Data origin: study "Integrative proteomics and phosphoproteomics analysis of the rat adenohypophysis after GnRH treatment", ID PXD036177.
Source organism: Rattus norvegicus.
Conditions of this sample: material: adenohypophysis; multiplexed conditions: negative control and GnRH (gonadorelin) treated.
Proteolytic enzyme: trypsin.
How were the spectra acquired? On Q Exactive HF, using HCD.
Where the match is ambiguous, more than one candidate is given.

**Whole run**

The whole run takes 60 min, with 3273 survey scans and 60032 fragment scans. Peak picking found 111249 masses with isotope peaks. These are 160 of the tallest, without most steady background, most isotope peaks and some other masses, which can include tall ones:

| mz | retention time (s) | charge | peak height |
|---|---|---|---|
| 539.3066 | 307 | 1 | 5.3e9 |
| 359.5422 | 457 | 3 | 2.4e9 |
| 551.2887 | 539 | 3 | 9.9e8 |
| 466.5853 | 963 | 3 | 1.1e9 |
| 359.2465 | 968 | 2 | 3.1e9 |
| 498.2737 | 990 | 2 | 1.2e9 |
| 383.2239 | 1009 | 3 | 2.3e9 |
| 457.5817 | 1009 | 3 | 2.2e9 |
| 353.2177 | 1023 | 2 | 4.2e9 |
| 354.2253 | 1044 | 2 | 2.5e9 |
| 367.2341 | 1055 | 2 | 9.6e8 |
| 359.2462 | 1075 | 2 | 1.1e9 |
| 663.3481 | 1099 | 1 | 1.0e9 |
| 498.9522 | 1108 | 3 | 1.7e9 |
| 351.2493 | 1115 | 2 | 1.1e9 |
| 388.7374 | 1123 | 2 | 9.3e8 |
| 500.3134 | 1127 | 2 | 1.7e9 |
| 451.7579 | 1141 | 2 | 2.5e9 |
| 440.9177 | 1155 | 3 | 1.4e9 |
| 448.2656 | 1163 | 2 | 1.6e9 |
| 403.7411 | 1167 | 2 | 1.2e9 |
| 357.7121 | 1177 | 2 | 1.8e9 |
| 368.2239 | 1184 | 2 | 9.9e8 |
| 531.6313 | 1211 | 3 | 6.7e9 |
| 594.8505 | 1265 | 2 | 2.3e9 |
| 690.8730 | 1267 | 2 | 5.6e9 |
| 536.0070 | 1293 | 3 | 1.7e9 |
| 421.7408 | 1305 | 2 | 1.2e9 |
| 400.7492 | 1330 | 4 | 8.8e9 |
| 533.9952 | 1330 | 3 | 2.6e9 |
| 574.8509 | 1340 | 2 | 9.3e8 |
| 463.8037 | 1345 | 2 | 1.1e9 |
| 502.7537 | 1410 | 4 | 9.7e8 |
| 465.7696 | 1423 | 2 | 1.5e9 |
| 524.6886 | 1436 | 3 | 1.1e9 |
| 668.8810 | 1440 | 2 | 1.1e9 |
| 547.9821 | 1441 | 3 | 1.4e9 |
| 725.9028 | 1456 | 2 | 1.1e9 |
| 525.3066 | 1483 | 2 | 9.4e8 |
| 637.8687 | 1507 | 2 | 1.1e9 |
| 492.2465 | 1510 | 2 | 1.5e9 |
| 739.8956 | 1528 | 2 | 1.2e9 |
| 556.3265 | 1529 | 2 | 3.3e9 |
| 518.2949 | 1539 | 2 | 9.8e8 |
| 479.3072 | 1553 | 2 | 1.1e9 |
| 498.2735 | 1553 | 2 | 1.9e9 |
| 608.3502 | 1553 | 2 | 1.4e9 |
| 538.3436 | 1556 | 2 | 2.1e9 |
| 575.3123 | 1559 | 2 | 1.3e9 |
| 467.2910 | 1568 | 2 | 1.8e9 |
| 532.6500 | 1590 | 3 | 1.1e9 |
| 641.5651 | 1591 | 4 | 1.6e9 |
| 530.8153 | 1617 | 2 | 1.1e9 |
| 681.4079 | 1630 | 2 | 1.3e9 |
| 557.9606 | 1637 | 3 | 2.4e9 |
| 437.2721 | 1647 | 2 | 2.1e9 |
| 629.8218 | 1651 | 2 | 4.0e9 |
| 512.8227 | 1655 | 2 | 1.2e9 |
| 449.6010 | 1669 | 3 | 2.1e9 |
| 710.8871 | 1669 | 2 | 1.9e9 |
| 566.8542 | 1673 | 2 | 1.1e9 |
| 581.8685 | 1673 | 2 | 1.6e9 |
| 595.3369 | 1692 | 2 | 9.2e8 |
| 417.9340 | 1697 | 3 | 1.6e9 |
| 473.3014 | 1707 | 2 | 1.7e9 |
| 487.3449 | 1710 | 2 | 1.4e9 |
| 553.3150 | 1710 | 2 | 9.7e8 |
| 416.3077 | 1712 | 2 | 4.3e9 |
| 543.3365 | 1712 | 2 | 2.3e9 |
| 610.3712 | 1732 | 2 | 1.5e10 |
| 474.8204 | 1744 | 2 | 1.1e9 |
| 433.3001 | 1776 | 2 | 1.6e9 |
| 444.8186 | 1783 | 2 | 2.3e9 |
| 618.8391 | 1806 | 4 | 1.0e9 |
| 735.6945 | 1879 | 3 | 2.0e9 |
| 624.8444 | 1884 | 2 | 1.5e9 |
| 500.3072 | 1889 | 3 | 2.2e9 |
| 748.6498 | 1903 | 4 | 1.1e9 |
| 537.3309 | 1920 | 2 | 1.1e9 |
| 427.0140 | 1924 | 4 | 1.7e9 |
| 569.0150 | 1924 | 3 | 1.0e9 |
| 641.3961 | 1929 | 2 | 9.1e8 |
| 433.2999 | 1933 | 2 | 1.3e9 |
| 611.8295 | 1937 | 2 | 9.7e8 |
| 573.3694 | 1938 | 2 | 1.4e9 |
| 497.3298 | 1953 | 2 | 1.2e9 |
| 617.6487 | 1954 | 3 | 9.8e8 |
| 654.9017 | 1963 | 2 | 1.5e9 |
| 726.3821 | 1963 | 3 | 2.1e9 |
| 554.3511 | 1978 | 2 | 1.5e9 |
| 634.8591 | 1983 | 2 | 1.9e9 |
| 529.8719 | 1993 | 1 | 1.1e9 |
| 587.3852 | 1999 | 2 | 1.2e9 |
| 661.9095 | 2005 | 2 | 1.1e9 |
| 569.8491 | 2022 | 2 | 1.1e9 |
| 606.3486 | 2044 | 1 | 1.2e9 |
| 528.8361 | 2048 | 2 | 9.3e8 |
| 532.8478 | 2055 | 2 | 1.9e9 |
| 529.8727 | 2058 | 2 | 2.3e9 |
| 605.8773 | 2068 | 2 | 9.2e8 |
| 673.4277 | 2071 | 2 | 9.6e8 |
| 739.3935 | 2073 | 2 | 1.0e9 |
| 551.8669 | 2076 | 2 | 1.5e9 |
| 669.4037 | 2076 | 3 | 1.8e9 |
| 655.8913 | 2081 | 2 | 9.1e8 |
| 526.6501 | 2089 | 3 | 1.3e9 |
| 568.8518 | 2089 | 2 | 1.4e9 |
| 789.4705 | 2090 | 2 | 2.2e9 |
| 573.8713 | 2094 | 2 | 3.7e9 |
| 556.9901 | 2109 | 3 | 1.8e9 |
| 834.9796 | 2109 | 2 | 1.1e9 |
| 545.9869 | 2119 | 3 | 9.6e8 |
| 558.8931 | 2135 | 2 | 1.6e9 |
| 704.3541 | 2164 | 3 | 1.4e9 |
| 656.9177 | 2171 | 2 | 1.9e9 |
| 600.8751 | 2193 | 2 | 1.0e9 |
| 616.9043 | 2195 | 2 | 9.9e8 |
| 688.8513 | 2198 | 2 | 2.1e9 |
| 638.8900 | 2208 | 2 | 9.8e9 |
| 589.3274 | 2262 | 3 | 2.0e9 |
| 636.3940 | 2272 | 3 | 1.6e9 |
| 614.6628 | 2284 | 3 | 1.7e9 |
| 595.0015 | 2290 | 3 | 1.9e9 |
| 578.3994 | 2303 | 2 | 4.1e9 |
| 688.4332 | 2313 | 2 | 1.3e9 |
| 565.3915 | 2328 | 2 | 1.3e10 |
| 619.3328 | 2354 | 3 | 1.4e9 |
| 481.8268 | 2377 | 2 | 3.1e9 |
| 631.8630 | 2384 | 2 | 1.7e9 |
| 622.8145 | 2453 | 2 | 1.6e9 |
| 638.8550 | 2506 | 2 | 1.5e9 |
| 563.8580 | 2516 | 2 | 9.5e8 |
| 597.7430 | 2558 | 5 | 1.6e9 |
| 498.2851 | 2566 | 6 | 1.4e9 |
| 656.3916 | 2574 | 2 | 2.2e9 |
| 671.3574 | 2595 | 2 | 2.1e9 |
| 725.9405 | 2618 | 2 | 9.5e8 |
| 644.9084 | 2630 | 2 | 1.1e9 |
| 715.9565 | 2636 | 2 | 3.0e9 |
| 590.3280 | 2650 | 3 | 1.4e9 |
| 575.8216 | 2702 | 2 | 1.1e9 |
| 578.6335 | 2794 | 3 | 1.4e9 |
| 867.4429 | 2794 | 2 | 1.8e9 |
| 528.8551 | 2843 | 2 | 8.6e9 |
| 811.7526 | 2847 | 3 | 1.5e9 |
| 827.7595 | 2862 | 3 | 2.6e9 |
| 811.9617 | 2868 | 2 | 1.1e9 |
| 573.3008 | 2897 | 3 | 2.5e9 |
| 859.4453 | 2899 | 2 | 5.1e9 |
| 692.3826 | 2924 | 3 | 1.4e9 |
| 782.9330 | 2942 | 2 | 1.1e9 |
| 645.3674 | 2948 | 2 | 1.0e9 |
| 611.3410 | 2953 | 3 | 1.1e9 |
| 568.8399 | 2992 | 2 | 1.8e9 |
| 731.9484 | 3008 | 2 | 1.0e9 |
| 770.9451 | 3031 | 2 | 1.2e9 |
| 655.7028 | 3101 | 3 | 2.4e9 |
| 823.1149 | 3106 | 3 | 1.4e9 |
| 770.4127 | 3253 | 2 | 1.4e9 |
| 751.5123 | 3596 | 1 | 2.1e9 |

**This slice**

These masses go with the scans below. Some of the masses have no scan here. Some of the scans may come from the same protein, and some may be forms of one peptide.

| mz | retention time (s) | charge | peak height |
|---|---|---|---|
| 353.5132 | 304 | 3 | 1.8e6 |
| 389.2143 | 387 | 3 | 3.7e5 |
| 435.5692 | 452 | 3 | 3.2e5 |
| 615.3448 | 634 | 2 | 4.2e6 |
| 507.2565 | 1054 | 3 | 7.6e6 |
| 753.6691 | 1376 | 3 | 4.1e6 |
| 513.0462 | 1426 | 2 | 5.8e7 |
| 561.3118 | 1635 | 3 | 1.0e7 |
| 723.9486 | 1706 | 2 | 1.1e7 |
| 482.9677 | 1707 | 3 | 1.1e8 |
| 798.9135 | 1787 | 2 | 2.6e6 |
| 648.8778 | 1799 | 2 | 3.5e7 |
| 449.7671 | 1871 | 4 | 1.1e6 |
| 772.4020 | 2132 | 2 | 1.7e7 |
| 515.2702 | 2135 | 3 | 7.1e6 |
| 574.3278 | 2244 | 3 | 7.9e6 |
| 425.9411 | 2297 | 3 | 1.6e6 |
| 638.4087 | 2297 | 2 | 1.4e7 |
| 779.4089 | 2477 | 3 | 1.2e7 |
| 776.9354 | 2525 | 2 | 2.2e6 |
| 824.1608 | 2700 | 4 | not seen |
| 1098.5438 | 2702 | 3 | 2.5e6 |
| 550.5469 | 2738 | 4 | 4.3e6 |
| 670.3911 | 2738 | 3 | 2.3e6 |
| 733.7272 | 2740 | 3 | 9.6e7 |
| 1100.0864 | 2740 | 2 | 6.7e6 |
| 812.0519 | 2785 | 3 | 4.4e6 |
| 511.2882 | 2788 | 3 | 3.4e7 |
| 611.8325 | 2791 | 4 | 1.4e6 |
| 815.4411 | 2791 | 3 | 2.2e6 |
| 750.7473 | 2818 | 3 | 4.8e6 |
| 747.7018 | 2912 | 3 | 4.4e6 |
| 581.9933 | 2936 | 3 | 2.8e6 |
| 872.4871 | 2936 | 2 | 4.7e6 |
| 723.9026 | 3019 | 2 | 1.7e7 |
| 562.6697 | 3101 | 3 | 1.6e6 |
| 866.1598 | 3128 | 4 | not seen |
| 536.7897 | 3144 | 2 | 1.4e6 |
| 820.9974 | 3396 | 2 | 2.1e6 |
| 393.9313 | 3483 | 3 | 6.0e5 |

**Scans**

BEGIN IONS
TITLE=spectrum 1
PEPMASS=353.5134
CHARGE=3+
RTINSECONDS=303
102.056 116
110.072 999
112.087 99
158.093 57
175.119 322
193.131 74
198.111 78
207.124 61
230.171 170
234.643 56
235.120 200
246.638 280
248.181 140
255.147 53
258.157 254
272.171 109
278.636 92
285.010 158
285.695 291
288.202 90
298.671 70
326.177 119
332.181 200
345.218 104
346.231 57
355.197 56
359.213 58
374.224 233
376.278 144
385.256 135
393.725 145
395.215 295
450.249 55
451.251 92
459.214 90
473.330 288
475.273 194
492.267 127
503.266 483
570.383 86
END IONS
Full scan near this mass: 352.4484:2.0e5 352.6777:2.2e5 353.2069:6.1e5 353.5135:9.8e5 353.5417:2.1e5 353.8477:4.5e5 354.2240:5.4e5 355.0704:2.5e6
Top hit: (tmt)-GSEPHM(ox)R
How sure: 95%
From: Pleckstrin homology domain interacting protein (Phip, F1M3B3)
Ions assigned: 102.056 imm. E, 110.072 imm. H, 112.087 imm. R-NH3, 158.093 y1-NH3, 175.119 y1, 230.171 tag ion, 246.638 y4-CH4SO^2, 258.157 y2-CH4SO, 278.636 y4^2, 332.181 precursor-CH4SO^3, 346.231 a2, 374.224 b2, 395.215 y3-CH4SO, 459.214 y3, 475.273 a3, 492.267 y4-CH4SO, 503.266 b3

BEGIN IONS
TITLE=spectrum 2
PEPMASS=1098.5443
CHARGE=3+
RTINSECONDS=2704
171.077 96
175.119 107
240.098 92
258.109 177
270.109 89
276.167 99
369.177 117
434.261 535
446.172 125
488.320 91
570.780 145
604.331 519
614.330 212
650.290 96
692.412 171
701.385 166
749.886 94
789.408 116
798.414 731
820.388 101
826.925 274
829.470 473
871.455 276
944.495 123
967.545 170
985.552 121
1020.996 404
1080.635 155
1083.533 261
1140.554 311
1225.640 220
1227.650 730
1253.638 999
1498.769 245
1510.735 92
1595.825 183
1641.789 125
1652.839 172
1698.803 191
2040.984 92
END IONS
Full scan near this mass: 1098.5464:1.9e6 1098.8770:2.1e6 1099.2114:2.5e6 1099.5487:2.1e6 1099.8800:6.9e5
Top hit: (tmt)-GFP(ox)GPP(ox)GPDGLP(ox)GSMGPP(ox)GTPSVDHGFLVTR
How sure: 70%
From: Collagen type IV alpha 1 chain (Col4a1, F1MA59), if the peptide is right
Ions assigned: 171.077 int(P(ox)G), 175.119 y1, 240.098 int(P(ox)GS-H2O), 258.109 int(P(ox)GS), 270.109 int(GPD), 276.167 y2, 369.177 int(PP(ox)GT), 434.261 b2, 446.172 int(P(ox)GSMG), 488.320 y4, 604.331 b4, 614.330 y11^2, 692.412 y6, 701.385 b5, 749.886 y14^2, 789.408 y15-H2O^2, 798.414 y15^2, 826.925 y16^2, 829.470 y7, 871.455 b7, 944.495 y8, 1020.996 y20^2, 1083.533 b9, 1140.554 b10, 1225.640 a11, 1227.650 y11, 1253.638 b11, 1498.769 y14, 1510.735 b14, 1595.825 y15, 1641.789 b15, 1652.839 y16, 1698.803 b16, 2040.984 y20

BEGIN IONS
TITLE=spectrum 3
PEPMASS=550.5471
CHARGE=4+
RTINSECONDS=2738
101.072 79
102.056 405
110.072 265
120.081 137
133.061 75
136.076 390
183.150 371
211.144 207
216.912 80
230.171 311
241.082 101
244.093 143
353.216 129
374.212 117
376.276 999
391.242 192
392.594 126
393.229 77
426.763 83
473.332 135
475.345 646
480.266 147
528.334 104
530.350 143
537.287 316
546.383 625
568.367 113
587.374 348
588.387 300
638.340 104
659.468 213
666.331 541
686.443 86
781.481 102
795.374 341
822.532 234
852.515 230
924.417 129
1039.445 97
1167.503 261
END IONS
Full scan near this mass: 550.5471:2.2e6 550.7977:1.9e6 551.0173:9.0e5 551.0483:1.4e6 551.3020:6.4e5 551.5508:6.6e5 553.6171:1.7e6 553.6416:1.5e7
Top hit: (tmt)-YSGEEEDQPIYLAVK(tmt)
How sure: 99%
From: Neudesin (Nenf, Q6IUR5)
Ions assigned: 101.072 imm. Q, 102.056 imm. E, 136.076 imm. Y, 183.150 int(PI-CO), 211.144 int(PI), 230.171 tag ion, 244.093 int(DQ), 376.276 y1, 475.345 y2, 480.266 b2, 537.287 b3, 546.383 y3, 638.340 a4, 659.468 y4, 666.331 b4, 795.374 b5, 822.532 y5, 924.417 b6, 1039.445 b7, 1167.503 b8
Likely also present: (tmt)-GLGAPVGALVGGPK(tmt) (3+, m/z 551.02): 473.332 y2, 528.334 b4, 530.350 y3, 587.374 y4, 686.443 y5, 781.481 b7, 852.515 b8

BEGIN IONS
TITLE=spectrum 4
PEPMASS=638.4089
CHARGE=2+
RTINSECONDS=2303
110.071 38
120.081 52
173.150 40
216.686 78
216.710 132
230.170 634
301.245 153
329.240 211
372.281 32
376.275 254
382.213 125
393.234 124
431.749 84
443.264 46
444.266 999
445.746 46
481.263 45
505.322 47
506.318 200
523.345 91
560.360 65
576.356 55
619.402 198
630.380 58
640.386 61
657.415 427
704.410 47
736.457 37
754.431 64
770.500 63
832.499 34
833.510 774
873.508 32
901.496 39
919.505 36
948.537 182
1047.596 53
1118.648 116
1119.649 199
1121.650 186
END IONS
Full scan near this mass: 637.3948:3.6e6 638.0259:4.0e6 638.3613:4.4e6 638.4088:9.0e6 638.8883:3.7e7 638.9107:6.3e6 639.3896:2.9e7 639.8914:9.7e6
Top hit: (tmt)-YLLPPSK(tmt)
How sure: 99%
From: tRNA (34-2'-O)-methyltransferase regulator WDR6 (Wdr6, Q5XFW6)
Ions assigned: 230.170 tag ion, 376.275 y1, 393.234 b1, 506.318 b2, 560.360 y3, 619.402 b3, 640.386 y4-NH3, 657.415 y4, 770.500 y5
Likely also present: (tmt)-VDPVNFK(tmt) (2+, m/z 638.89): 444.266 b2, 523.345 y2, 736.457 y4, 754.431 b5, 833.510 y5, 901.496 b6, 948.537 y6

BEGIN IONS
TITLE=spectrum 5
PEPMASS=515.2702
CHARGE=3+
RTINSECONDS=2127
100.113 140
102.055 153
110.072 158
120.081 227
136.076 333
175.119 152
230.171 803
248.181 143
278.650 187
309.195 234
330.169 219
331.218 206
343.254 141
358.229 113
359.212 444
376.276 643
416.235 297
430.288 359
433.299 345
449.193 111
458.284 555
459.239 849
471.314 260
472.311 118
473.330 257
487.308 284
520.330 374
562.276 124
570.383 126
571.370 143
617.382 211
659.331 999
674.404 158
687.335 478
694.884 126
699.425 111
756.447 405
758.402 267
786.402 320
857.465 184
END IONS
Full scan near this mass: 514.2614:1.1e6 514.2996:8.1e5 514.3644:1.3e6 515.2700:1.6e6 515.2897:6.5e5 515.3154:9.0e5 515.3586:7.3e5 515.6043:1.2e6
Top hit: (tmt)-DNPMVVPLC(cam)NR
How sure: 99%
From: Valine--tRNA ligase (Vars1, Q04462)
Ions assigned: 175.119 y1, 230.171 tag ion, 330.169 y5^2, 449.193 y3, 459.239 b2, 562.276 y4, 659.331 y5, 687.335 b4, 758.402 y6, 786.402 b5, 857.465 y7

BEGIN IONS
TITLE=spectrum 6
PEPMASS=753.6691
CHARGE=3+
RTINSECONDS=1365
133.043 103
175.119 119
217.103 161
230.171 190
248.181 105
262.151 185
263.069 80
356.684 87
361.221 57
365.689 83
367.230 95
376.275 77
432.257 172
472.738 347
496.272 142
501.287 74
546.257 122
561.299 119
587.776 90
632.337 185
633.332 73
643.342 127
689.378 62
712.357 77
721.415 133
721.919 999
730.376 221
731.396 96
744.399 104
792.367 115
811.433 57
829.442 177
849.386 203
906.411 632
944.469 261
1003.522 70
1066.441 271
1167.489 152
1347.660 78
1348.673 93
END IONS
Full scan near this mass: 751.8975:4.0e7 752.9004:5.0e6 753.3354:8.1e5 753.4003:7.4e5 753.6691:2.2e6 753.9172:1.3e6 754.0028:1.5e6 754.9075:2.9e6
Top hit: no reliable match

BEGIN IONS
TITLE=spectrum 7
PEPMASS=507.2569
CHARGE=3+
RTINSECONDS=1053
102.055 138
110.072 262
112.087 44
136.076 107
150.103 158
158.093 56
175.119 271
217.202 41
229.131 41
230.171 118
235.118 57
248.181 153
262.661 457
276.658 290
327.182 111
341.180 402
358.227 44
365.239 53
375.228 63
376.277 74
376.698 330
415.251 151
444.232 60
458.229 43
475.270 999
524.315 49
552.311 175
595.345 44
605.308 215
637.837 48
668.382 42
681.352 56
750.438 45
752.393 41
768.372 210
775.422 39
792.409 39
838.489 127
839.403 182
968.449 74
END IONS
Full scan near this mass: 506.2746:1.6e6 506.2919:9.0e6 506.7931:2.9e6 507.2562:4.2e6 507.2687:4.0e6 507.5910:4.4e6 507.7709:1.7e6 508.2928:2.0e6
Top hit: (tmt)-QGHEAYVEMAR
How sure: 99%
From: Pleckstrin homology domain interacting protein (Phip, F1M3B3)
Ions assigned: 102.055 imm. E, 110.072 imm. H, 112.087 imm. R-NH3, 136.076 imm. Y, 158.093 y1-NH3, 175.119 y1, 229.131 y2-NH3, 230.171 tag ion, 276.658 b3^2, 341.180 b4^2, 358.227 b1, 376.698 b5^2, 415.251 b2, 458.229 b6^2, 524.315 a3, 552.311 b3, 605.308 y5, 681.352 b4, 752.393 b5, 768.372 y6, 839.403 y7, 968.449 y8

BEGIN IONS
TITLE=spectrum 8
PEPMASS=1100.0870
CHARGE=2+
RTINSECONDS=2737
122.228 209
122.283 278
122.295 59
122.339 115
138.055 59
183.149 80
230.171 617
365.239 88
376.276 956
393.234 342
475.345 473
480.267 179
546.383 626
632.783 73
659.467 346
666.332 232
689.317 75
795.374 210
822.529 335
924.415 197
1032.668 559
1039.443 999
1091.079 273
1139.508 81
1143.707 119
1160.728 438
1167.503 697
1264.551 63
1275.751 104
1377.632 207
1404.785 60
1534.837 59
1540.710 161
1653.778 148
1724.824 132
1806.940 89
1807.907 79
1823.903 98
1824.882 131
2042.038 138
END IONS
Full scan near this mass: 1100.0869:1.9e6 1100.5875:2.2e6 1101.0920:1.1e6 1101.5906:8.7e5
The same neutral mass as scan 3, at another charge and at about the same time. Recurring here: scan 3's b6, b7, b8, y1, y2, y3, y4 and y5.
Top hit: (tmt)-YSGEEEDQPIYLAVK(tmt)
How sure: 99%
From: Neudesin (Nenf, Q6IUR5)
Ions assigned: 230.171 tag ion, 365.239 a1, 376.276 y1, 393.234 b1, 475.345 y2, 480.267 b2, 546.383 y3, 659.467 y4, 666.332 b4, 795.374 b5, 822.529 y5, 924.415 b6, 1032.668 y7, 1039.443 b7, 1091.079 precursor-H2O^2, 1139.508 a8, 1143.707 y8-NH3, 1160.728 y8, 1167.503 b8, 1264.551 b9, 1275.751 y9, 1377.632 b10, 1404.785 y10, 1540.710 b11, 1653.778 b12, 1724.824 b13, 1806.940 y14, 1823.903 b14

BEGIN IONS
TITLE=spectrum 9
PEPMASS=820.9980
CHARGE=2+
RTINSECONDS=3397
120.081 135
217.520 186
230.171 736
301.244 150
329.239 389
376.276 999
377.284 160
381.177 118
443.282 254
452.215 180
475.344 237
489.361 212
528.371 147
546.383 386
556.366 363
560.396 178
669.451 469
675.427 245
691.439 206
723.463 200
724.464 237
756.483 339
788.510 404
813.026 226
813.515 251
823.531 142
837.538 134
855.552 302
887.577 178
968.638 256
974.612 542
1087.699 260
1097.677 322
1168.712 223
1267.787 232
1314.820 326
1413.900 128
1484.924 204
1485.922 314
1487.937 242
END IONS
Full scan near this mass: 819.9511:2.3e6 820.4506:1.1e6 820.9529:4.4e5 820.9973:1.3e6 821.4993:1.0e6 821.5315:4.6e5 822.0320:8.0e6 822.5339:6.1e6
Top hit: (tmt)-FVFDVLPFAK(tmt)
How sure: 55%
From: UDP-N-acetylhexosamine pyrophosphorylase-like protein 1 (Uap1l1, B5DEH4), if the peptide is right
Ions assigned: 120.081 imm. F, 230.171 tag ion, 376.276 y1, 691.439 y4

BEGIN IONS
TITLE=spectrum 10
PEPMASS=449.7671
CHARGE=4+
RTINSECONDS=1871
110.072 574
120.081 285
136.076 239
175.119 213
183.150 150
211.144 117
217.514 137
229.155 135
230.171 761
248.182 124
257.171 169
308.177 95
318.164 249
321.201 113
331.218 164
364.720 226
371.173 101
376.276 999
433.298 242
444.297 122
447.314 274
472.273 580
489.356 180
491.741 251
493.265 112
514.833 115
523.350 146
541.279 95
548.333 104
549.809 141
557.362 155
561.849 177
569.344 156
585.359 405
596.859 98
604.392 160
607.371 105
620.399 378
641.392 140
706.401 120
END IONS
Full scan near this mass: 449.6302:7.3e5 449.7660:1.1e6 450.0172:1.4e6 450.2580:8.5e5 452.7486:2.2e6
Top hit: (tmt)-AGNILLNTEGHAK(tmt)
How sure: 99%
From: Serine/threonine-protein kinase 3 (Stk3, O54748)
Ions assigned: 110.072 imm. H, 230.171 tag ion, 321.201 y4^2, 376.276 y1, 447.314 y2, 472.273 b3, 493.265 y7^2, 549.809 y8^2, 557.362 a4, 585.359 b4, 641.392 y4

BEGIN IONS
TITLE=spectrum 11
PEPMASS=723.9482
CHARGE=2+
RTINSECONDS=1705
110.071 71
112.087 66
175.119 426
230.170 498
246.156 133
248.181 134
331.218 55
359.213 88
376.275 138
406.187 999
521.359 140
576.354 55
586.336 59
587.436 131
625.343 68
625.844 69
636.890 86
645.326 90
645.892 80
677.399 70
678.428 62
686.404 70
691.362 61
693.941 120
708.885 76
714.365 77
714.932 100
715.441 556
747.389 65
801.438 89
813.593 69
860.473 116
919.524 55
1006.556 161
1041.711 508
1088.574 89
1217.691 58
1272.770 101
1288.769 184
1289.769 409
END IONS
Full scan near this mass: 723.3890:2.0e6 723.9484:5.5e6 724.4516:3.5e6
Top hit: (tmt)-K(tmt)LILDC(cam)AR
How sure: 99%
From: Transketolase (Tkt, P50137)
Ions assigned: 112.087 imm. R-NH3, 175.119 y1, 230.170 tag ion, 246.156 y2, 406.187 y3, 521.359 b5^2, 587.436 b1, 636.890 b7^2, 714.932 precursor-H2O^2, 715.441 precursor-NH3^2, 747.389 y6, 813.593 b3, 860.473 y7, 1041.711 b5, 1272.770 b7

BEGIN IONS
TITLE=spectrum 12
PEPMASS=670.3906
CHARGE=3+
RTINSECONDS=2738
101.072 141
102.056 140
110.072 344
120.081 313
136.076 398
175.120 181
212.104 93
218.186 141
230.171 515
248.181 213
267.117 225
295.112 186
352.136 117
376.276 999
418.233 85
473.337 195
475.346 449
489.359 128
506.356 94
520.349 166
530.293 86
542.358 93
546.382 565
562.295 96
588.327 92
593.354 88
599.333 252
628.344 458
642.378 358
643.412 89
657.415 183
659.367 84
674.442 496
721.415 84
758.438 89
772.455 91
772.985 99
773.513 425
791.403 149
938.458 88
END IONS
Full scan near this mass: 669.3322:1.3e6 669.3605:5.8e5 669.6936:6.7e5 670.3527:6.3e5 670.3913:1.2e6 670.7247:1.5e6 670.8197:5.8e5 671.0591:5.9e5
Top hit: M(ox)FGIDK(tmt)DAIVQAVK(tmt)
How sure: 99%
From: Transketolase (Tkt, P50137)
Ions assigned: 101.072 imm. Q, 120.081 imm. F, 230.171 tag ion, 267.117 a2, 295.112 b2, 352.136 b3, 376.276 y1, 475.346 y2, 546.382 y3, 562.295 b8^2, 657.415 y4-NH3, 659.367 b10-H2O^2, 674.442 y4, 772.985 y10^2, 773.513 y5

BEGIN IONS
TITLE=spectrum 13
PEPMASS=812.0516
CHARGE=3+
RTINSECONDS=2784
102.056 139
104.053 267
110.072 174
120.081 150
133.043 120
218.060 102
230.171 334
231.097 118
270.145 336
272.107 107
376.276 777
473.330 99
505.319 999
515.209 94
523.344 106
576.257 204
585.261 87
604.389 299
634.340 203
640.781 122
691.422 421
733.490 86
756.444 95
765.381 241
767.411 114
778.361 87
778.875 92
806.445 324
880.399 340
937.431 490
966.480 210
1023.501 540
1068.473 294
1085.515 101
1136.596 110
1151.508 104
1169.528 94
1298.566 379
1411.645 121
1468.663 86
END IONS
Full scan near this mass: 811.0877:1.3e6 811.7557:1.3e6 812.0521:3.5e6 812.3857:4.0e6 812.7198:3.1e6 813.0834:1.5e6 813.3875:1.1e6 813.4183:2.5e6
Top hit: (tmt)-QEFMDGMTELGC(cam)DSVEK(tmt)
How sure: 99%
From: DCN1-like protein (Dcun1d1, A0A8I5ZYZ4)
Ions assigned: 102.056 imm. E, 104.053 imm. M, 120.081 imm. F, 133.043 imm. C(cam), 218.060 int(GC(cam)), 230.171 tag ion, 231.097 int(TE), 376.276 y1, 505.319 y2, 604.389 y3, 634.340 b3, 691.422 y4, 765.381 b4, 806.445 y5, 880.399 b5, 937.431 b6, 966.480 y6, 1023.501 y7, 1068.473 b7, 1136.596 y8, 1151.508 b8-H2O, 1169.528 b8, 1298.566 b9, 1411.645 b10, 1468.663 b11

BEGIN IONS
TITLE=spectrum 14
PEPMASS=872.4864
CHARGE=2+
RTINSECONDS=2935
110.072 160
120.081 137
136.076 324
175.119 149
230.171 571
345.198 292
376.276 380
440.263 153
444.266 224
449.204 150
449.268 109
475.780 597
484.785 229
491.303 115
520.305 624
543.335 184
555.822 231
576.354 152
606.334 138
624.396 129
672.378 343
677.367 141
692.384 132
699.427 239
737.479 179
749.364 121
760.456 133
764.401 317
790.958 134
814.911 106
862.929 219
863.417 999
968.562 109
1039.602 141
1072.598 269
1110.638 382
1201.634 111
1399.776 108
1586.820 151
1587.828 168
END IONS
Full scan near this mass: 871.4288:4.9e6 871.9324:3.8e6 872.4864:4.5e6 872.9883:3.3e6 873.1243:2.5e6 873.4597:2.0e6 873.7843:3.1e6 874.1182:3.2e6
Top hit: (tmt)-DVVEPLLRPQWY
How sure: 99%
From: Valine--tRNA ligase (Vars1, Q04462)
Ions assigned: 136.076 imm. Y, 230.171 tag ion, 345.198 b1, 444.266 b2, 543.335 b3, 576.354 b8^2, 672.378 b4, 1072.598 y8, 1201.634 y9, 1399.776 y11

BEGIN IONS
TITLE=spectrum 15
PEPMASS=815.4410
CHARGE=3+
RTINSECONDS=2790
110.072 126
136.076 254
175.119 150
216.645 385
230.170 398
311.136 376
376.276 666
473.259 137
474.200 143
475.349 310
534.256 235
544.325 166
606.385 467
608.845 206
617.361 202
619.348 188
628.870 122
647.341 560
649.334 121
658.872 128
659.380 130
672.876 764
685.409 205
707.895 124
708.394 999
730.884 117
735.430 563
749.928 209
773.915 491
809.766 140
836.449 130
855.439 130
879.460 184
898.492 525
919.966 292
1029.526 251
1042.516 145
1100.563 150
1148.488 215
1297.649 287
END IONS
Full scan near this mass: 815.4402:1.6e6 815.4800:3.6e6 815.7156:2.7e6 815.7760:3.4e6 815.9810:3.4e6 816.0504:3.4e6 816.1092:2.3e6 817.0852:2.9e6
Top hit: (tmt)-K(tmt)LEEEEQAMYEMVK(tmt)
How sure: 99%
From: LEM domain nuclear envelope protein 2 (Lemd2, A0ABK0LKT7)
Ions assigned: 136.076 imm. Y, 230.170 tag ion, 376.276 y1, 475.349 y2, 544.325 b5^2, 606.385 y3, 608.845 b6^2, 672.876 b7^2, 708.394 b8^2, 735.430 y4, 773.915 b9^2, 809.766 precursor-NH3^3, 855.439 b10^2, 898.492 y5, 919.966 b11^2, 1029.526 y6, 1100.563 y7

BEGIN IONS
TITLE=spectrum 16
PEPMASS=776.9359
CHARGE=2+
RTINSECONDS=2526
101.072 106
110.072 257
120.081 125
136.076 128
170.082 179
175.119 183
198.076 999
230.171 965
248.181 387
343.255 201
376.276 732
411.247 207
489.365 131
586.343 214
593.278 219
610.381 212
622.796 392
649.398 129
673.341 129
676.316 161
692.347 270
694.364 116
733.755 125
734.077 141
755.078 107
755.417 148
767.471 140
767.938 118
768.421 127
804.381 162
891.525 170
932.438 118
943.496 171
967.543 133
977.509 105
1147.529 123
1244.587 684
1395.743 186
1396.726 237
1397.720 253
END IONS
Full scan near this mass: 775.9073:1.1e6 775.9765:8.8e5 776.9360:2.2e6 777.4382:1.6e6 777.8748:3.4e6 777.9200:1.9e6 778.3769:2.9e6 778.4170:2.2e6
Top hit: (tmt)-LQDIEDAYK(tmt)
How sure: 95%
From: NADH dehydrogenase [ubiquinone] 1 alpha subcomplex subunit 10, mitochondrial (Ndufa10, Q561S0)
Ions assigned: 101.072 imm. Q, 136.076 imm. Y, 230.171 tag ion, 343.255 b1, 376.276 y1, 586.343 b3, 610.381 y3, 767.938 precursor-H2O^2, 768.421 precursor-NH3^2, 943.496 b6, 967.543 y6

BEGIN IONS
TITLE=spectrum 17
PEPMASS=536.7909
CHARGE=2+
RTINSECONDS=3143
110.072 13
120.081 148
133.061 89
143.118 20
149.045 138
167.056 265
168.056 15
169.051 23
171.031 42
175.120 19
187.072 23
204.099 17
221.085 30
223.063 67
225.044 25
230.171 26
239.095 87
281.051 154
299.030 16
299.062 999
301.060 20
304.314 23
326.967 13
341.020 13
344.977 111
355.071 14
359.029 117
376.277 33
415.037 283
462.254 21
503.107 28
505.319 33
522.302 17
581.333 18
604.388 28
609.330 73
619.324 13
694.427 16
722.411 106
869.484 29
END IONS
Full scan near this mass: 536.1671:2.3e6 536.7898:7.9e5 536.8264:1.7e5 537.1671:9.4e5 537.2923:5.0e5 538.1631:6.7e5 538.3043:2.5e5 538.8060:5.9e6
Top hit: (tmt)-MTFLFAN
How sure: 85%
From: TBC1 domain family member 9B (Tbc1d9b, F1LRL4)
Ions assigned: 120.081 imm. F, 133.061 y1, 187.072 y2-NH3, 204.099 y2, 230.171 tag ion, 581.333 a3, 609.330 b3, 722.411 b4, 869.484 b5

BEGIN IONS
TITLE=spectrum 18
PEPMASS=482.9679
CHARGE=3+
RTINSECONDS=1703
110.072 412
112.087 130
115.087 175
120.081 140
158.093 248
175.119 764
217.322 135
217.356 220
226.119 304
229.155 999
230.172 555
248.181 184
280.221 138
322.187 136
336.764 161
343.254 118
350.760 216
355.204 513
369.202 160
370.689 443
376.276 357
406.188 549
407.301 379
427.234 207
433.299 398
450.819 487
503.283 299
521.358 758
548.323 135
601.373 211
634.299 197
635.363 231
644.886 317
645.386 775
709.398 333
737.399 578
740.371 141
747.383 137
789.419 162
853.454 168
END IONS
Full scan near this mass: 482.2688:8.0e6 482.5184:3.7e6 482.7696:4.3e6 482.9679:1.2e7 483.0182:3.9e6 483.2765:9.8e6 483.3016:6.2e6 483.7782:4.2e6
The same neutral mass as scan 11, at another charge and at about the same time. The peaks in common include that scan's b5^2, y1, y3 and y6.
Top hit: (tmt)-K(tmt)LILDC(cam)AR
How sure: 99%
From: Transketolase (Tkt, P50137)
Ions assigned: 112.087 imm. R-NH3, 158.093 y1-NH3, 175.119 y1, 230.172 tag ion, 350.760 b2^2, 406.188 y3, 407.301 b3^2, 521.358 b5^2, 601.373 b6^2, 634.299 y5, 747.383 y6

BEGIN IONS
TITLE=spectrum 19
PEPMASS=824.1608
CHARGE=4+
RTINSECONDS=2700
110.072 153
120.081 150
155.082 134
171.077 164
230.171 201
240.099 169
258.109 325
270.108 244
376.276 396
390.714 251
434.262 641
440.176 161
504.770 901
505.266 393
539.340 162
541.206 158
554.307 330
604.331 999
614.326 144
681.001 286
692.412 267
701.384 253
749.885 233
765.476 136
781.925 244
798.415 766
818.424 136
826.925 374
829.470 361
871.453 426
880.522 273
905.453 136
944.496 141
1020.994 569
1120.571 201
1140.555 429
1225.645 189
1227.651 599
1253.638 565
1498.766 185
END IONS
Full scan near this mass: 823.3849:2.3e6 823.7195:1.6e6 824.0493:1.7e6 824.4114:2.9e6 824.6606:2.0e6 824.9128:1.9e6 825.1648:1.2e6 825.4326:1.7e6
Top hit: (tmt)-GFP(ox)GPP(ox)GPDGLP(ox)GSMGPP(ox)GTPSVDHGFLVTR
How sure: 30%
Runners-up: (tmt)-GFP(ox)GPP(ox)GPDGLPGSM(ox)GPP(ox)GTPSVDHGFLVTR, 10%
Same sequence; the site is what is uncertain.
From: Collagen type IV alpha 1 chain (Col4a1, F1MA59), if the peptide is right
Ions assigned (first sequence): 110.072 imm. H, 120.081 imm. F, 155.082 int(GP), 171.077 int(P(ox)G), 230.171 tag ion, 240.099 int(P(ox)GS-H2O), 258.109 int(P(ox)GS), 270.108 int(GPD), 434.262 b2, 440.176 int(P(ox)GPDG), 604.331 b4, 614.326 y11^2, 681.001 y20^3, 692.412 y6, 701.384 b5, 749.885 y14^2, 798.415 y15^2, 826.925 y16^2, 829.470 y7, 871.453 b7, 944.496 y8, 1020.994 y20^2, 1140.555 b10, 1225.645 a11, 1227.651 y11, 1253.638 b11, 1498.766 y14

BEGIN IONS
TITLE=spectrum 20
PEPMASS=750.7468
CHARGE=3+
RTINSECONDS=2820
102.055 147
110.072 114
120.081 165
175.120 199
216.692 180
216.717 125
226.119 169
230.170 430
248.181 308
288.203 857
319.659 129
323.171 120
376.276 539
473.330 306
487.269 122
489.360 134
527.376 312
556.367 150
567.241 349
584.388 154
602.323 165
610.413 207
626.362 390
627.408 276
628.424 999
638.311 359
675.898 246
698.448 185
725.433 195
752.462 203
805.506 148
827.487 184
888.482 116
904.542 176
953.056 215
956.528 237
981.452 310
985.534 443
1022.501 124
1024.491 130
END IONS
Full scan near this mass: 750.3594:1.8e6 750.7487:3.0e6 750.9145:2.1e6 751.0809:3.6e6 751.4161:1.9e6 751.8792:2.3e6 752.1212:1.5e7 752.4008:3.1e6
Top hit: (tmt)-ILATPPQEDAPSVDIAN(deam)IR
How sure: 90%
From: Transketolase (Tkt, P50137)
Ions assigned: 102.055 imm. E, 175.120 y1, 230.170 tag ion, 288.203 y2, 323.171 int(PPQ), 527.376 b3, 567.241 int(PPQED), 610.413 b4-H2O, 628.424 b4, 888.482 y8, 985.534 y9

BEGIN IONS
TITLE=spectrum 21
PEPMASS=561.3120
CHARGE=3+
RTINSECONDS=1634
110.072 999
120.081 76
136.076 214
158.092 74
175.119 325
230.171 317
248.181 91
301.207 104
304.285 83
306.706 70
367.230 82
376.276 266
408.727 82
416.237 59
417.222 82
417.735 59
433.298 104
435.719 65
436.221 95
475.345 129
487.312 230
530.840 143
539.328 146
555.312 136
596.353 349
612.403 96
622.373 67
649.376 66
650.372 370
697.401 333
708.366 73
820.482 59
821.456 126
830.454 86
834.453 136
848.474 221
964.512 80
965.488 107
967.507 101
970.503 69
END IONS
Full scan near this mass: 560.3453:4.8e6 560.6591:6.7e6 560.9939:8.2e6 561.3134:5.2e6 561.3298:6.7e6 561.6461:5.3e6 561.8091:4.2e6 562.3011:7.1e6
Top hit: (tmt)-GLSYPTHTGPGPLR
How sure: 99%
From: LEM domain nuclear envelope protein 2 (Lemd2, A0ABK0LKT7)
Ions assigned: 110.072 imm. H, 136.076 imm. Y, 158.092 y1-NH3, 175.119 y1, 230.171 tag ion, 408.727 y8-H2O^2, 417.735 y8^2, 487.312 b3, 539.328 y5, 555.312 precursor-H2O^3, 596.353 y6, 650.372 b4, 697.401 y7, 820.482 a6, 834.453 y8, 848.474 b6

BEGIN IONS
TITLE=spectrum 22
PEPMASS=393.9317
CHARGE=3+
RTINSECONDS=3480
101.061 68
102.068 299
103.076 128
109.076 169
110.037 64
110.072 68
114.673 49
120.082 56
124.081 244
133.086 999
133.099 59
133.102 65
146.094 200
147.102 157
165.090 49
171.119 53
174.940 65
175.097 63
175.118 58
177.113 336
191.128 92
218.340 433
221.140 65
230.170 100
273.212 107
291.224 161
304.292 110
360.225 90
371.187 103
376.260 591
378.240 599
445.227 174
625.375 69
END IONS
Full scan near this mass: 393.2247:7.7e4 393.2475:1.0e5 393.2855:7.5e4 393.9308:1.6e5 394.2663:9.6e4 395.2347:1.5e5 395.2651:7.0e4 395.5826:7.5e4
Top hit: unknown

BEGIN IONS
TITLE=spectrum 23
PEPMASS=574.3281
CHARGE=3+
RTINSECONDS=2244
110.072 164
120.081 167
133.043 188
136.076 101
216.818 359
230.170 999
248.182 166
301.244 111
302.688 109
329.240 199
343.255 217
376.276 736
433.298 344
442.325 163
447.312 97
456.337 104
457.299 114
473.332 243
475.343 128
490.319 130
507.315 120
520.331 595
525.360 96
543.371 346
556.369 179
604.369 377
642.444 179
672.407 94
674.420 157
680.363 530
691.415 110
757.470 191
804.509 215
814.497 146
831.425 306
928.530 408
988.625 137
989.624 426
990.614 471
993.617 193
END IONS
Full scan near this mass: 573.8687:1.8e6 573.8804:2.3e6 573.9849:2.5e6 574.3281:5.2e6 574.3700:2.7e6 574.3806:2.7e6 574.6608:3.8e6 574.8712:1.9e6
Top hit: (tmt)-VITVDGNIC(cam)SGK(tmt)
How sure: 99%
From: NADH dehydrogenase [ubiquinone] 1 alpha subcomplex subunit 10, mitochondrial (Ndufa10, Q561S0)
Ions assigned: 133.043 imm. C(cam), 230.170 tag ion, 301.244 a1, 329.240 b1, 376.276 y1, 433.298 y2, 442.325 b2, 520.331 y3, 525.360 b3-H2O, 543.371 b3, 642.444 b4, 680.363 y4, 757.470 b5, 814.497 b6, 928.530 b7

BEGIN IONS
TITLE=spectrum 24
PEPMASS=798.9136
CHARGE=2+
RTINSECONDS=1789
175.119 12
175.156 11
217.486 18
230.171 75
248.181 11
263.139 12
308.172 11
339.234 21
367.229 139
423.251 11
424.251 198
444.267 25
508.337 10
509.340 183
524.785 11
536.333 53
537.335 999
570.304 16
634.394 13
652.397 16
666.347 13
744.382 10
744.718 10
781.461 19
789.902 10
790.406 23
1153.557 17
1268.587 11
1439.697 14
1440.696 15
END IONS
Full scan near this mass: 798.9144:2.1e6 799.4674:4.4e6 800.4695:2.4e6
Top hit: (tmt)-VDSIQFSNTSNR
How sure: 90%
From: Pleckstrin homology domain interacting protein (Phip, F1M3B3)
Ions assigned: 175.119 y1, 230.171 tag ion, 444.267 b2, 789.902 precursor-H2O^2, 790.406 precursor-NH3^2, 1153.557 y10, 1268.587 y11

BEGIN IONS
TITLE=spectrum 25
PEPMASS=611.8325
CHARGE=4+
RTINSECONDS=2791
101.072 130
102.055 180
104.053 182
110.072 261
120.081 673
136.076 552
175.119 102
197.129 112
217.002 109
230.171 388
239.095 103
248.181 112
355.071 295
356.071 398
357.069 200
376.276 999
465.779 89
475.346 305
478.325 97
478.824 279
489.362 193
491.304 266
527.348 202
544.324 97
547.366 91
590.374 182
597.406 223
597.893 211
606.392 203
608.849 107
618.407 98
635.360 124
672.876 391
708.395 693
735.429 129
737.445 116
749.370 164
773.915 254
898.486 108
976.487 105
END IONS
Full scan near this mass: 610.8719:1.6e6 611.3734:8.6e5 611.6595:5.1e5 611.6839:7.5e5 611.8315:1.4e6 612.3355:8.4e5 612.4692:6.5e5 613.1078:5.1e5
The same neutral mass as scan 15, at another charge and at about the same time. Shared peaks include scan 15's b7^2, b8^2, b9^2, y1, y2, y3, y4 and y5.
Top hit: (tmt)-K(tmt)LEEEEQAMYEMVK(tmt)
How sure: 99%
From: LEM domain nuclear envelope protein 2 (Lemd2, A0ABK0LKT7)
Ions assigned: 101.072 imm. Q, 102.055 imm. E, 104.053 imm. M, 136.076 imm. Y, 230.171 tag ion, 376.276 y1, 475.346 y2, 544.324 b5^2, 606.392 y3, 608.849 b6^2, 672.876 b7^2, 708.395 b8^2, 735.429 y4, 773.915 b9^2, 898.486 y5, 976.487 b12-H2O^2

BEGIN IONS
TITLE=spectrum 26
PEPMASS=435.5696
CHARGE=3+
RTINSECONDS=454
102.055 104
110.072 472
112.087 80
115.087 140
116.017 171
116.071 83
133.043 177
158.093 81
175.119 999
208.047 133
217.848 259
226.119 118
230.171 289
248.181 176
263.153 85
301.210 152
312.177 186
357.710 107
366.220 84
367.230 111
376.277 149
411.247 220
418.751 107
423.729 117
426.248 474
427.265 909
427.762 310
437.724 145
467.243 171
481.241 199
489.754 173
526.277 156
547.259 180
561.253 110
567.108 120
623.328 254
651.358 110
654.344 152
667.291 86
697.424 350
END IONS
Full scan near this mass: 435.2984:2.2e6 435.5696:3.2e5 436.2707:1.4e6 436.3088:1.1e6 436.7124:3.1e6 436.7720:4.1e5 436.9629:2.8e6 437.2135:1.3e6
Top hit: (tmt)-HASEPQPGPR
How sure: 99%
From: Discs, large (Drosophila) homolog-associated protein 3, isoform CRA_b (Dlgap3, A6ISC6)
Ions assigned: 102.055 imm. E, 110.072 imm. H, 112.087 imm. R-NH3, 158.093 y1-NH3, 175.119 y1, 230.171 tag ion, 263.153 b3^2, 367.230 b1, 426.248 y4, 651.358 y6, 654.344 b4

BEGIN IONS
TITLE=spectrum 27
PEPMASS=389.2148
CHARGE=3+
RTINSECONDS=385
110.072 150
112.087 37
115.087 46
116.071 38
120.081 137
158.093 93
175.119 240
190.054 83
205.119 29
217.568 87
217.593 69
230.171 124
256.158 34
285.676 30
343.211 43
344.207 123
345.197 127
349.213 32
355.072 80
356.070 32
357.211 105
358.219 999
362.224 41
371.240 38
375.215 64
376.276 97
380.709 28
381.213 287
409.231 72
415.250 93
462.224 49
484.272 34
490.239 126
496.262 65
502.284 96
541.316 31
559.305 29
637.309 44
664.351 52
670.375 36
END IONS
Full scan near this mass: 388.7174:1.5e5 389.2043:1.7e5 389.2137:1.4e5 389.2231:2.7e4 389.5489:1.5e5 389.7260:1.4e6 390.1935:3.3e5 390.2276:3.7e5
Top hit: (tmt)-NASPASPHR
How sure: 99%
From: NIMA-related kinase 3 (Nek3, D3ZTD6)
Ions assigned: 110.072 imm. H, 112.087 imm. R-NH3, 158.093 y1-NH3, 175.119 y1, 205.119 y3^2, 230.171 tag ion, 409.231 y3, 415.250 b2, 484.272 b3-H2O, 490.239 int(PASPH), 496.262 y4, 502.284 b3, 664.351 y6, 670.375 b5

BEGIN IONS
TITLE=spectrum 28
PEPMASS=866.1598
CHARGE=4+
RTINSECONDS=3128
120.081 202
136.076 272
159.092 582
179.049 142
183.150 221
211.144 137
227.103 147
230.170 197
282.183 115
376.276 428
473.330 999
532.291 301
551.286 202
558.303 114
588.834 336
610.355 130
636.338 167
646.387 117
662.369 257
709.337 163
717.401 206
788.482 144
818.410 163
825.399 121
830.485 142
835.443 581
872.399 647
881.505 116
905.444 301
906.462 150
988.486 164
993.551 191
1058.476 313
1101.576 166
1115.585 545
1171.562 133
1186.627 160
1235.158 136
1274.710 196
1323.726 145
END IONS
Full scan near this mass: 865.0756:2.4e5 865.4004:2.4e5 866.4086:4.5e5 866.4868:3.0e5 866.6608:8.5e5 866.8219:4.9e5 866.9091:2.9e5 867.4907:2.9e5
Top hit: (tmt)-NDYSYWLSTPEPMPM(ox)SMAPISGDNIRPF
How sure: 35%
Runners-up: (tmt)-NDYSYWLSTPEPM(ox)PMSMAPISGDNIRPF, 25%; (tmt)-NDYSYWLSTPEPMPMSM(ox)APISGDNIRPF, 20%
Same sequence; the site is what is uncertain.
From: Collagen type IV alpha 1 chain (Col4a1, F1MA59), if the peptide is right
Ions assigned (first sequence): 120.081 imm. F, 136.076 imm. Y, 159.092 imm. W, 230.170 tag ion, 282.183 int(API), 558.303 y10^2, 709.337 b4, 818.410 y7, 872.399 b5, 905.444 y8, 1058.476 b6, 1115.585 y10, 1171.562 b7, 1186.627 y11

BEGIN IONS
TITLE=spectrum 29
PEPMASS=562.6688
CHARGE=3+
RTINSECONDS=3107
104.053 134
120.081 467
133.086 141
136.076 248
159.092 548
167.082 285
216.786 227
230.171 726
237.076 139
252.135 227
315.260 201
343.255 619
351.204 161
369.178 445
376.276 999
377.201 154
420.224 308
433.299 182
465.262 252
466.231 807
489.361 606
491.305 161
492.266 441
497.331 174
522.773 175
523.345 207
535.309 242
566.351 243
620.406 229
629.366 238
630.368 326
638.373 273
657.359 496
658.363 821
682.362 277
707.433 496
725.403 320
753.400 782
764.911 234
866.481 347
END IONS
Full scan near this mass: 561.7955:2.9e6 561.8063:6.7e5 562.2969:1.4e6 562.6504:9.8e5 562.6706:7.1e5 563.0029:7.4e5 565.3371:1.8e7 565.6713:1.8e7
Top hit: (tmt)-EPPEALLSMLK(tmt)
How sure: 99%
From: NIMA-related kinase 3 (Nek3, D3ZTD6)
Ions assigned: 104.053 imm. M, 230.171 tag ion, 376.276 y1, 489.361 y2, 535.309 b3-H2O, 620.406 y3, 682.362 b4, 707.433 y4, 725.403 a5, 753.400 b5, 866.481 b6

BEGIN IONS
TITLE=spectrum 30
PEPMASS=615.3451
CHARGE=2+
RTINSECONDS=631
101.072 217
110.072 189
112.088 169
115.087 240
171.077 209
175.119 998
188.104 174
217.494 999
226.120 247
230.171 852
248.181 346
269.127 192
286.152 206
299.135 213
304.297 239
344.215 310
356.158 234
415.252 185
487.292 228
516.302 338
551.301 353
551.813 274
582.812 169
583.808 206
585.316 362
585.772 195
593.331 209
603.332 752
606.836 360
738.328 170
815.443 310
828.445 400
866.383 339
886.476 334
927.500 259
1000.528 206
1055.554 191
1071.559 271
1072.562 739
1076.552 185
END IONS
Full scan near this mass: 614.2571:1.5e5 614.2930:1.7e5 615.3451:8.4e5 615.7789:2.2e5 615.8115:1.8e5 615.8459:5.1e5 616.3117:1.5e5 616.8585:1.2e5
Top hit: (tmt)-NATSPQVQR
How sure: 99%
From: Serine/threonine-protein kinase 3 (Stk3, O54748)
Ions assigned: 101.072 imm. Q, 112.088 imm. R-NH3, 175.119 y1, 230.171 tag ion, 286.152 y2-NH3, 344.215 b1, 415.252 b2, 516.302 b3, 585.316 b4-H2O, 603.332 b4, 606.836 precursor-NH3^2, 815.443 y7, 828.445 b6, 886.476 y8

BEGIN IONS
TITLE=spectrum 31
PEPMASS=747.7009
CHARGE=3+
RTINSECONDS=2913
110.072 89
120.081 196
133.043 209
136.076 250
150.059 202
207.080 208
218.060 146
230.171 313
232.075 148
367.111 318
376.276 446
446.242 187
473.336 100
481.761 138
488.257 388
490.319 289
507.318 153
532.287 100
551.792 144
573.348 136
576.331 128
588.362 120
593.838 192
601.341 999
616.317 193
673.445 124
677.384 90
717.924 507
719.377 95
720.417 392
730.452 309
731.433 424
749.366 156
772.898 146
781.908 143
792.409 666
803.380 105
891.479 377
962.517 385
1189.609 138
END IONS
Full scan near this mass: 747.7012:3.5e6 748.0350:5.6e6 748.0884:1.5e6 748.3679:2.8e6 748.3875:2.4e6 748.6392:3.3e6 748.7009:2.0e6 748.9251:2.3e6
Top hit: (tmt)-QAFTDVATGSLGQGLGAAC(cam)GM
How sure: 90%
From: Transketolase (Tkt, P50137)
Ions assigned: 120.081 imm. F, 133.043 imm. C(cam), 150.059 y1, 207.080 y2, 230.171 tag ion, 367.111 y3, 576.331 b3, 677.384 b4, 792.409 b5, 891.479 b6, 962.517 b7, 1189.609 b10-H2O

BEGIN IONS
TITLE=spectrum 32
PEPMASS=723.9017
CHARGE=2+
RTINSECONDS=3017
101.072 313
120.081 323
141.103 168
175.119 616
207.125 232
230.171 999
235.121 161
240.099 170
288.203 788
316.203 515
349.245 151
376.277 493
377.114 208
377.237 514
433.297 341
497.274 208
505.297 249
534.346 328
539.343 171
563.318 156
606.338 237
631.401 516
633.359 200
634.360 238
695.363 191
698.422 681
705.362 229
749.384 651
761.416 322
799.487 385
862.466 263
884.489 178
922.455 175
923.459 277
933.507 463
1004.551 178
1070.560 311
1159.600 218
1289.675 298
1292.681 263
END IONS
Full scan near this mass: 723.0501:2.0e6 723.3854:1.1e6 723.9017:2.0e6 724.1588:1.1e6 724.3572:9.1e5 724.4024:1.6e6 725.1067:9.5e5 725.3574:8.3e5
Top hit: (tmt)-FWADLAPELR
How sure: 99%
From: UDP-N-acetylhexosamine pyrophosphorylase-like protein 1 (Uap1l1, B5DEH4)
Ions assigned: 120.081 imm. F, 175.119 y1, 230.171 tag ion, 288.203 y2, 349.245 a1, 377.237 b1, 497.274 y4-NH3, 563.318 b2, 634.360 b3, 698.422 y6, 749.384 b4, 862.466 b5, 884.489 y8, 933.507 b6, 1070.560 y9, 1159.600 b8
Likely also present: (tmt)-FQQQLEQLNAMGFLNR (3+, m/z 722.72): 505.297 b2, 606.338 y5, 633.359 b3, 761.416 b4, 922.455 y8

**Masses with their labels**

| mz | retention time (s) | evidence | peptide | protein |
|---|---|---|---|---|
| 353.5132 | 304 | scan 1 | (tmt)-GSEPHM(ox)R | Phip |
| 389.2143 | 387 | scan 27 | (tmt)-NASPASPHR | Nek3 |
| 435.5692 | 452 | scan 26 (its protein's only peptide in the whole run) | (tmt)-HASEPQPGPR | Dlgap3 (rests on one peptide) |
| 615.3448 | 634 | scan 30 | (tmt)-NATSPQVQR | Stk3 |
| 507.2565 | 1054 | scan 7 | (tmt)-QGHEAYVEMAR | Phip |
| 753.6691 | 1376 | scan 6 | not assigned | - |
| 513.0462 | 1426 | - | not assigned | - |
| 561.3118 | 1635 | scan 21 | (tmt)-GLSYPTHTGPGPLR | Lemd2 |
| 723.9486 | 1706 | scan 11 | (tmt)-K(tmt)LILDC(cam)AR | Tkt |
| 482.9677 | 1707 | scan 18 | (tmt)-K(tmt)LILDC(cam)AR | Tkt |
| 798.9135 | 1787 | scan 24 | (tmt)-VDSIQFSNTSNR | Phip |
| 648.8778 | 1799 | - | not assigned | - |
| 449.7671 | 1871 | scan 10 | (tmt)-AGNILLNTEGHAK(tmt) | Stk3 |
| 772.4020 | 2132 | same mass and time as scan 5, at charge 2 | (tmt)-DNPMVVPLC(cam)NR | Vars1 |
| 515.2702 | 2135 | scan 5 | (tmt)-DNPMVVPLC(cam)NR | Vars1 |
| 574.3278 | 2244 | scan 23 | (tmt)-VITVDGNIC(cam)SGK(tmt) | Ndufa10 |
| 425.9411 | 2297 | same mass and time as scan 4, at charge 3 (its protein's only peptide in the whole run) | (tmt)-YLLPPSK(tmt) | Wdr6 (rests on one peptide) |
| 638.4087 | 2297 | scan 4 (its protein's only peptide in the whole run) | (tmt)-YLLPPSK(tmt) | Wdr6 (rests on one peptide) |
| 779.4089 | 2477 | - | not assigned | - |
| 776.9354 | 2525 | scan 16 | (tmt)-LQDIEDAYK(tmt) | Ndufa10 |
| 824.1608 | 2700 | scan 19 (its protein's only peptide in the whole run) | (tmt)-GFP(ox)GPP(ox)GPDGLP(ox)GSMGPP(ox)GTPSVDHGFLVTR (only a guess) | Col4a1, if the peptide is right (rests on one peptide) |
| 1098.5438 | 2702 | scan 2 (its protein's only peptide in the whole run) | (tmt)-GFP(ox)GPP(ox)GPDGLP(ox)GSMGPP(ox)GTPSVDHGFLVTR (uncertain) | Col4a1, if the peptide is right (rests on one peptide) |
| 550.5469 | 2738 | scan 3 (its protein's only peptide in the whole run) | (tmt)-YSGEEEDQPIYLAVK(tmt) | Nenf (rests on one peptide) |
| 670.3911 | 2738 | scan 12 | M(ox)FGIDK(tmt)DAIVQAVK(tmt) | Tkt |
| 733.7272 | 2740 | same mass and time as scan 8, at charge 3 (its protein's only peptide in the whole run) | (tmt)-YSGEEEDQPIYLAVK(tmt) | Nenf (rests on one peptide) |
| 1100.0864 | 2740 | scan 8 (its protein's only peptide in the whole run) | (tmt)-YSGEEEDQPIYLAVK(tmt) | Nenf (rests on one peptide) |
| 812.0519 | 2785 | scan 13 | (tmt)-QEFMDGMTELGC(cam)DSVEK(tmt) | Dcun1d1 |
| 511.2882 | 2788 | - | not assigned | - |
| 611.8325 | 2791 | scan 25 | (tmt)-K(tmt)LEEEEQAMYEMVK(tmt) | Lemd2 |
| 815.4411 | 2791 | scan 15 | (tmt)-K(tmt)LEEEEQAMYEMVK(tmt) | Lemd2 |
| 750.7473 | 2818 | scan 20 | (tmt)-ILATPPQEDAPSVDIAN(deam)IR | Tkt |
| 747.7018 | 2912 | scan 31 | (tmt)-QAFTDVATGSLGQGLGAAC(cam)GM | Tkt |
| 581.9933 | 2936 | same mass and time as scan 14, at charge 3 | (tmt)-DVVEPLLRPQWY | Vars1 |
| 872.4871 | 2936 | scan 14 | (tmt)-DVVEPLLRPQWY | Vars1 |
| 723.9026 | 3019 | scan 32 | (tmt)-FWADLAPELR | Uap1l1 |
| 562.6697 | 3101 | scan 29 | (tmt)-EPPEALLSMLK(tmt) | Nek3 |
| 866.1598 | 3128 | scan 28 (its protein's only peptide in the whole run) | (tmt)-NDYSYWLSTPEPMPM(ox)SMAPISGDNIRPF (only a guess) | Col4a1, if the peptide is right (rests on one peptide) |
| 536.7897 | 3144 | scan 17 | (tmt)-MTFLFAN | Tbc1d9b |
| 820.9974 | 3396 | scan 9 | (tmt)-FVFDVLPFAK(tmt) (uncertain) | Uap1l1, if the peptide is right |
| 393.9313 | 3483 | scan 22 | not assigned | - |

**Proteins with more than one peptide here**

- Scans 1, 7 and 24: 3 peptides of Pleckstrin homology domain interacting protein (Phip, F1M3B3). These scans cover residues 368-379, 969-979 and 1770-1776 of its 1830 residues.
- Scans 5 and 14: 2 peptides of Valine--tRNA ligase (Vars1, Q04462). These scans cover residues 655-665 and 668-679 of its 1264 residues.
- Scans 10 and 30: 2 peptides of Serine/threonine-protein kinase 3 (Stk3, O54748). These scans cover residues 149-161 and 382-390 of its 491 residues.
- Scans 11, 12, 18, 20 and 31: 4 peptides of Transketolase (Tkt, P50137). These scans cover residues 115-135, 284-302, 543-550 and 604-617 of its 623 residues.
- Scans 15, 21 and 25: 2 peptides of LEM domain nuclear envelope protein 2 (Lemd2, A0ABK0LKT7). These scans cover residues 107-120 and 390-403 of its 490 residues.
- Scans 16 and 23: 2 peptides of NADH dehydrogenase [ubiquinone] 1 alpha subcomplex subunit 10, mitochondrial (Ndufa10, Q561S0). These scans cover residues 59-70 and 234-242 of its 355 residues.
- Scans 27 and 29: 2 peptides of NIMA-related kinase 3 (Nek3, D3ZTD6). These scans cover residues 354-362 and 412-422 of its 521 residues.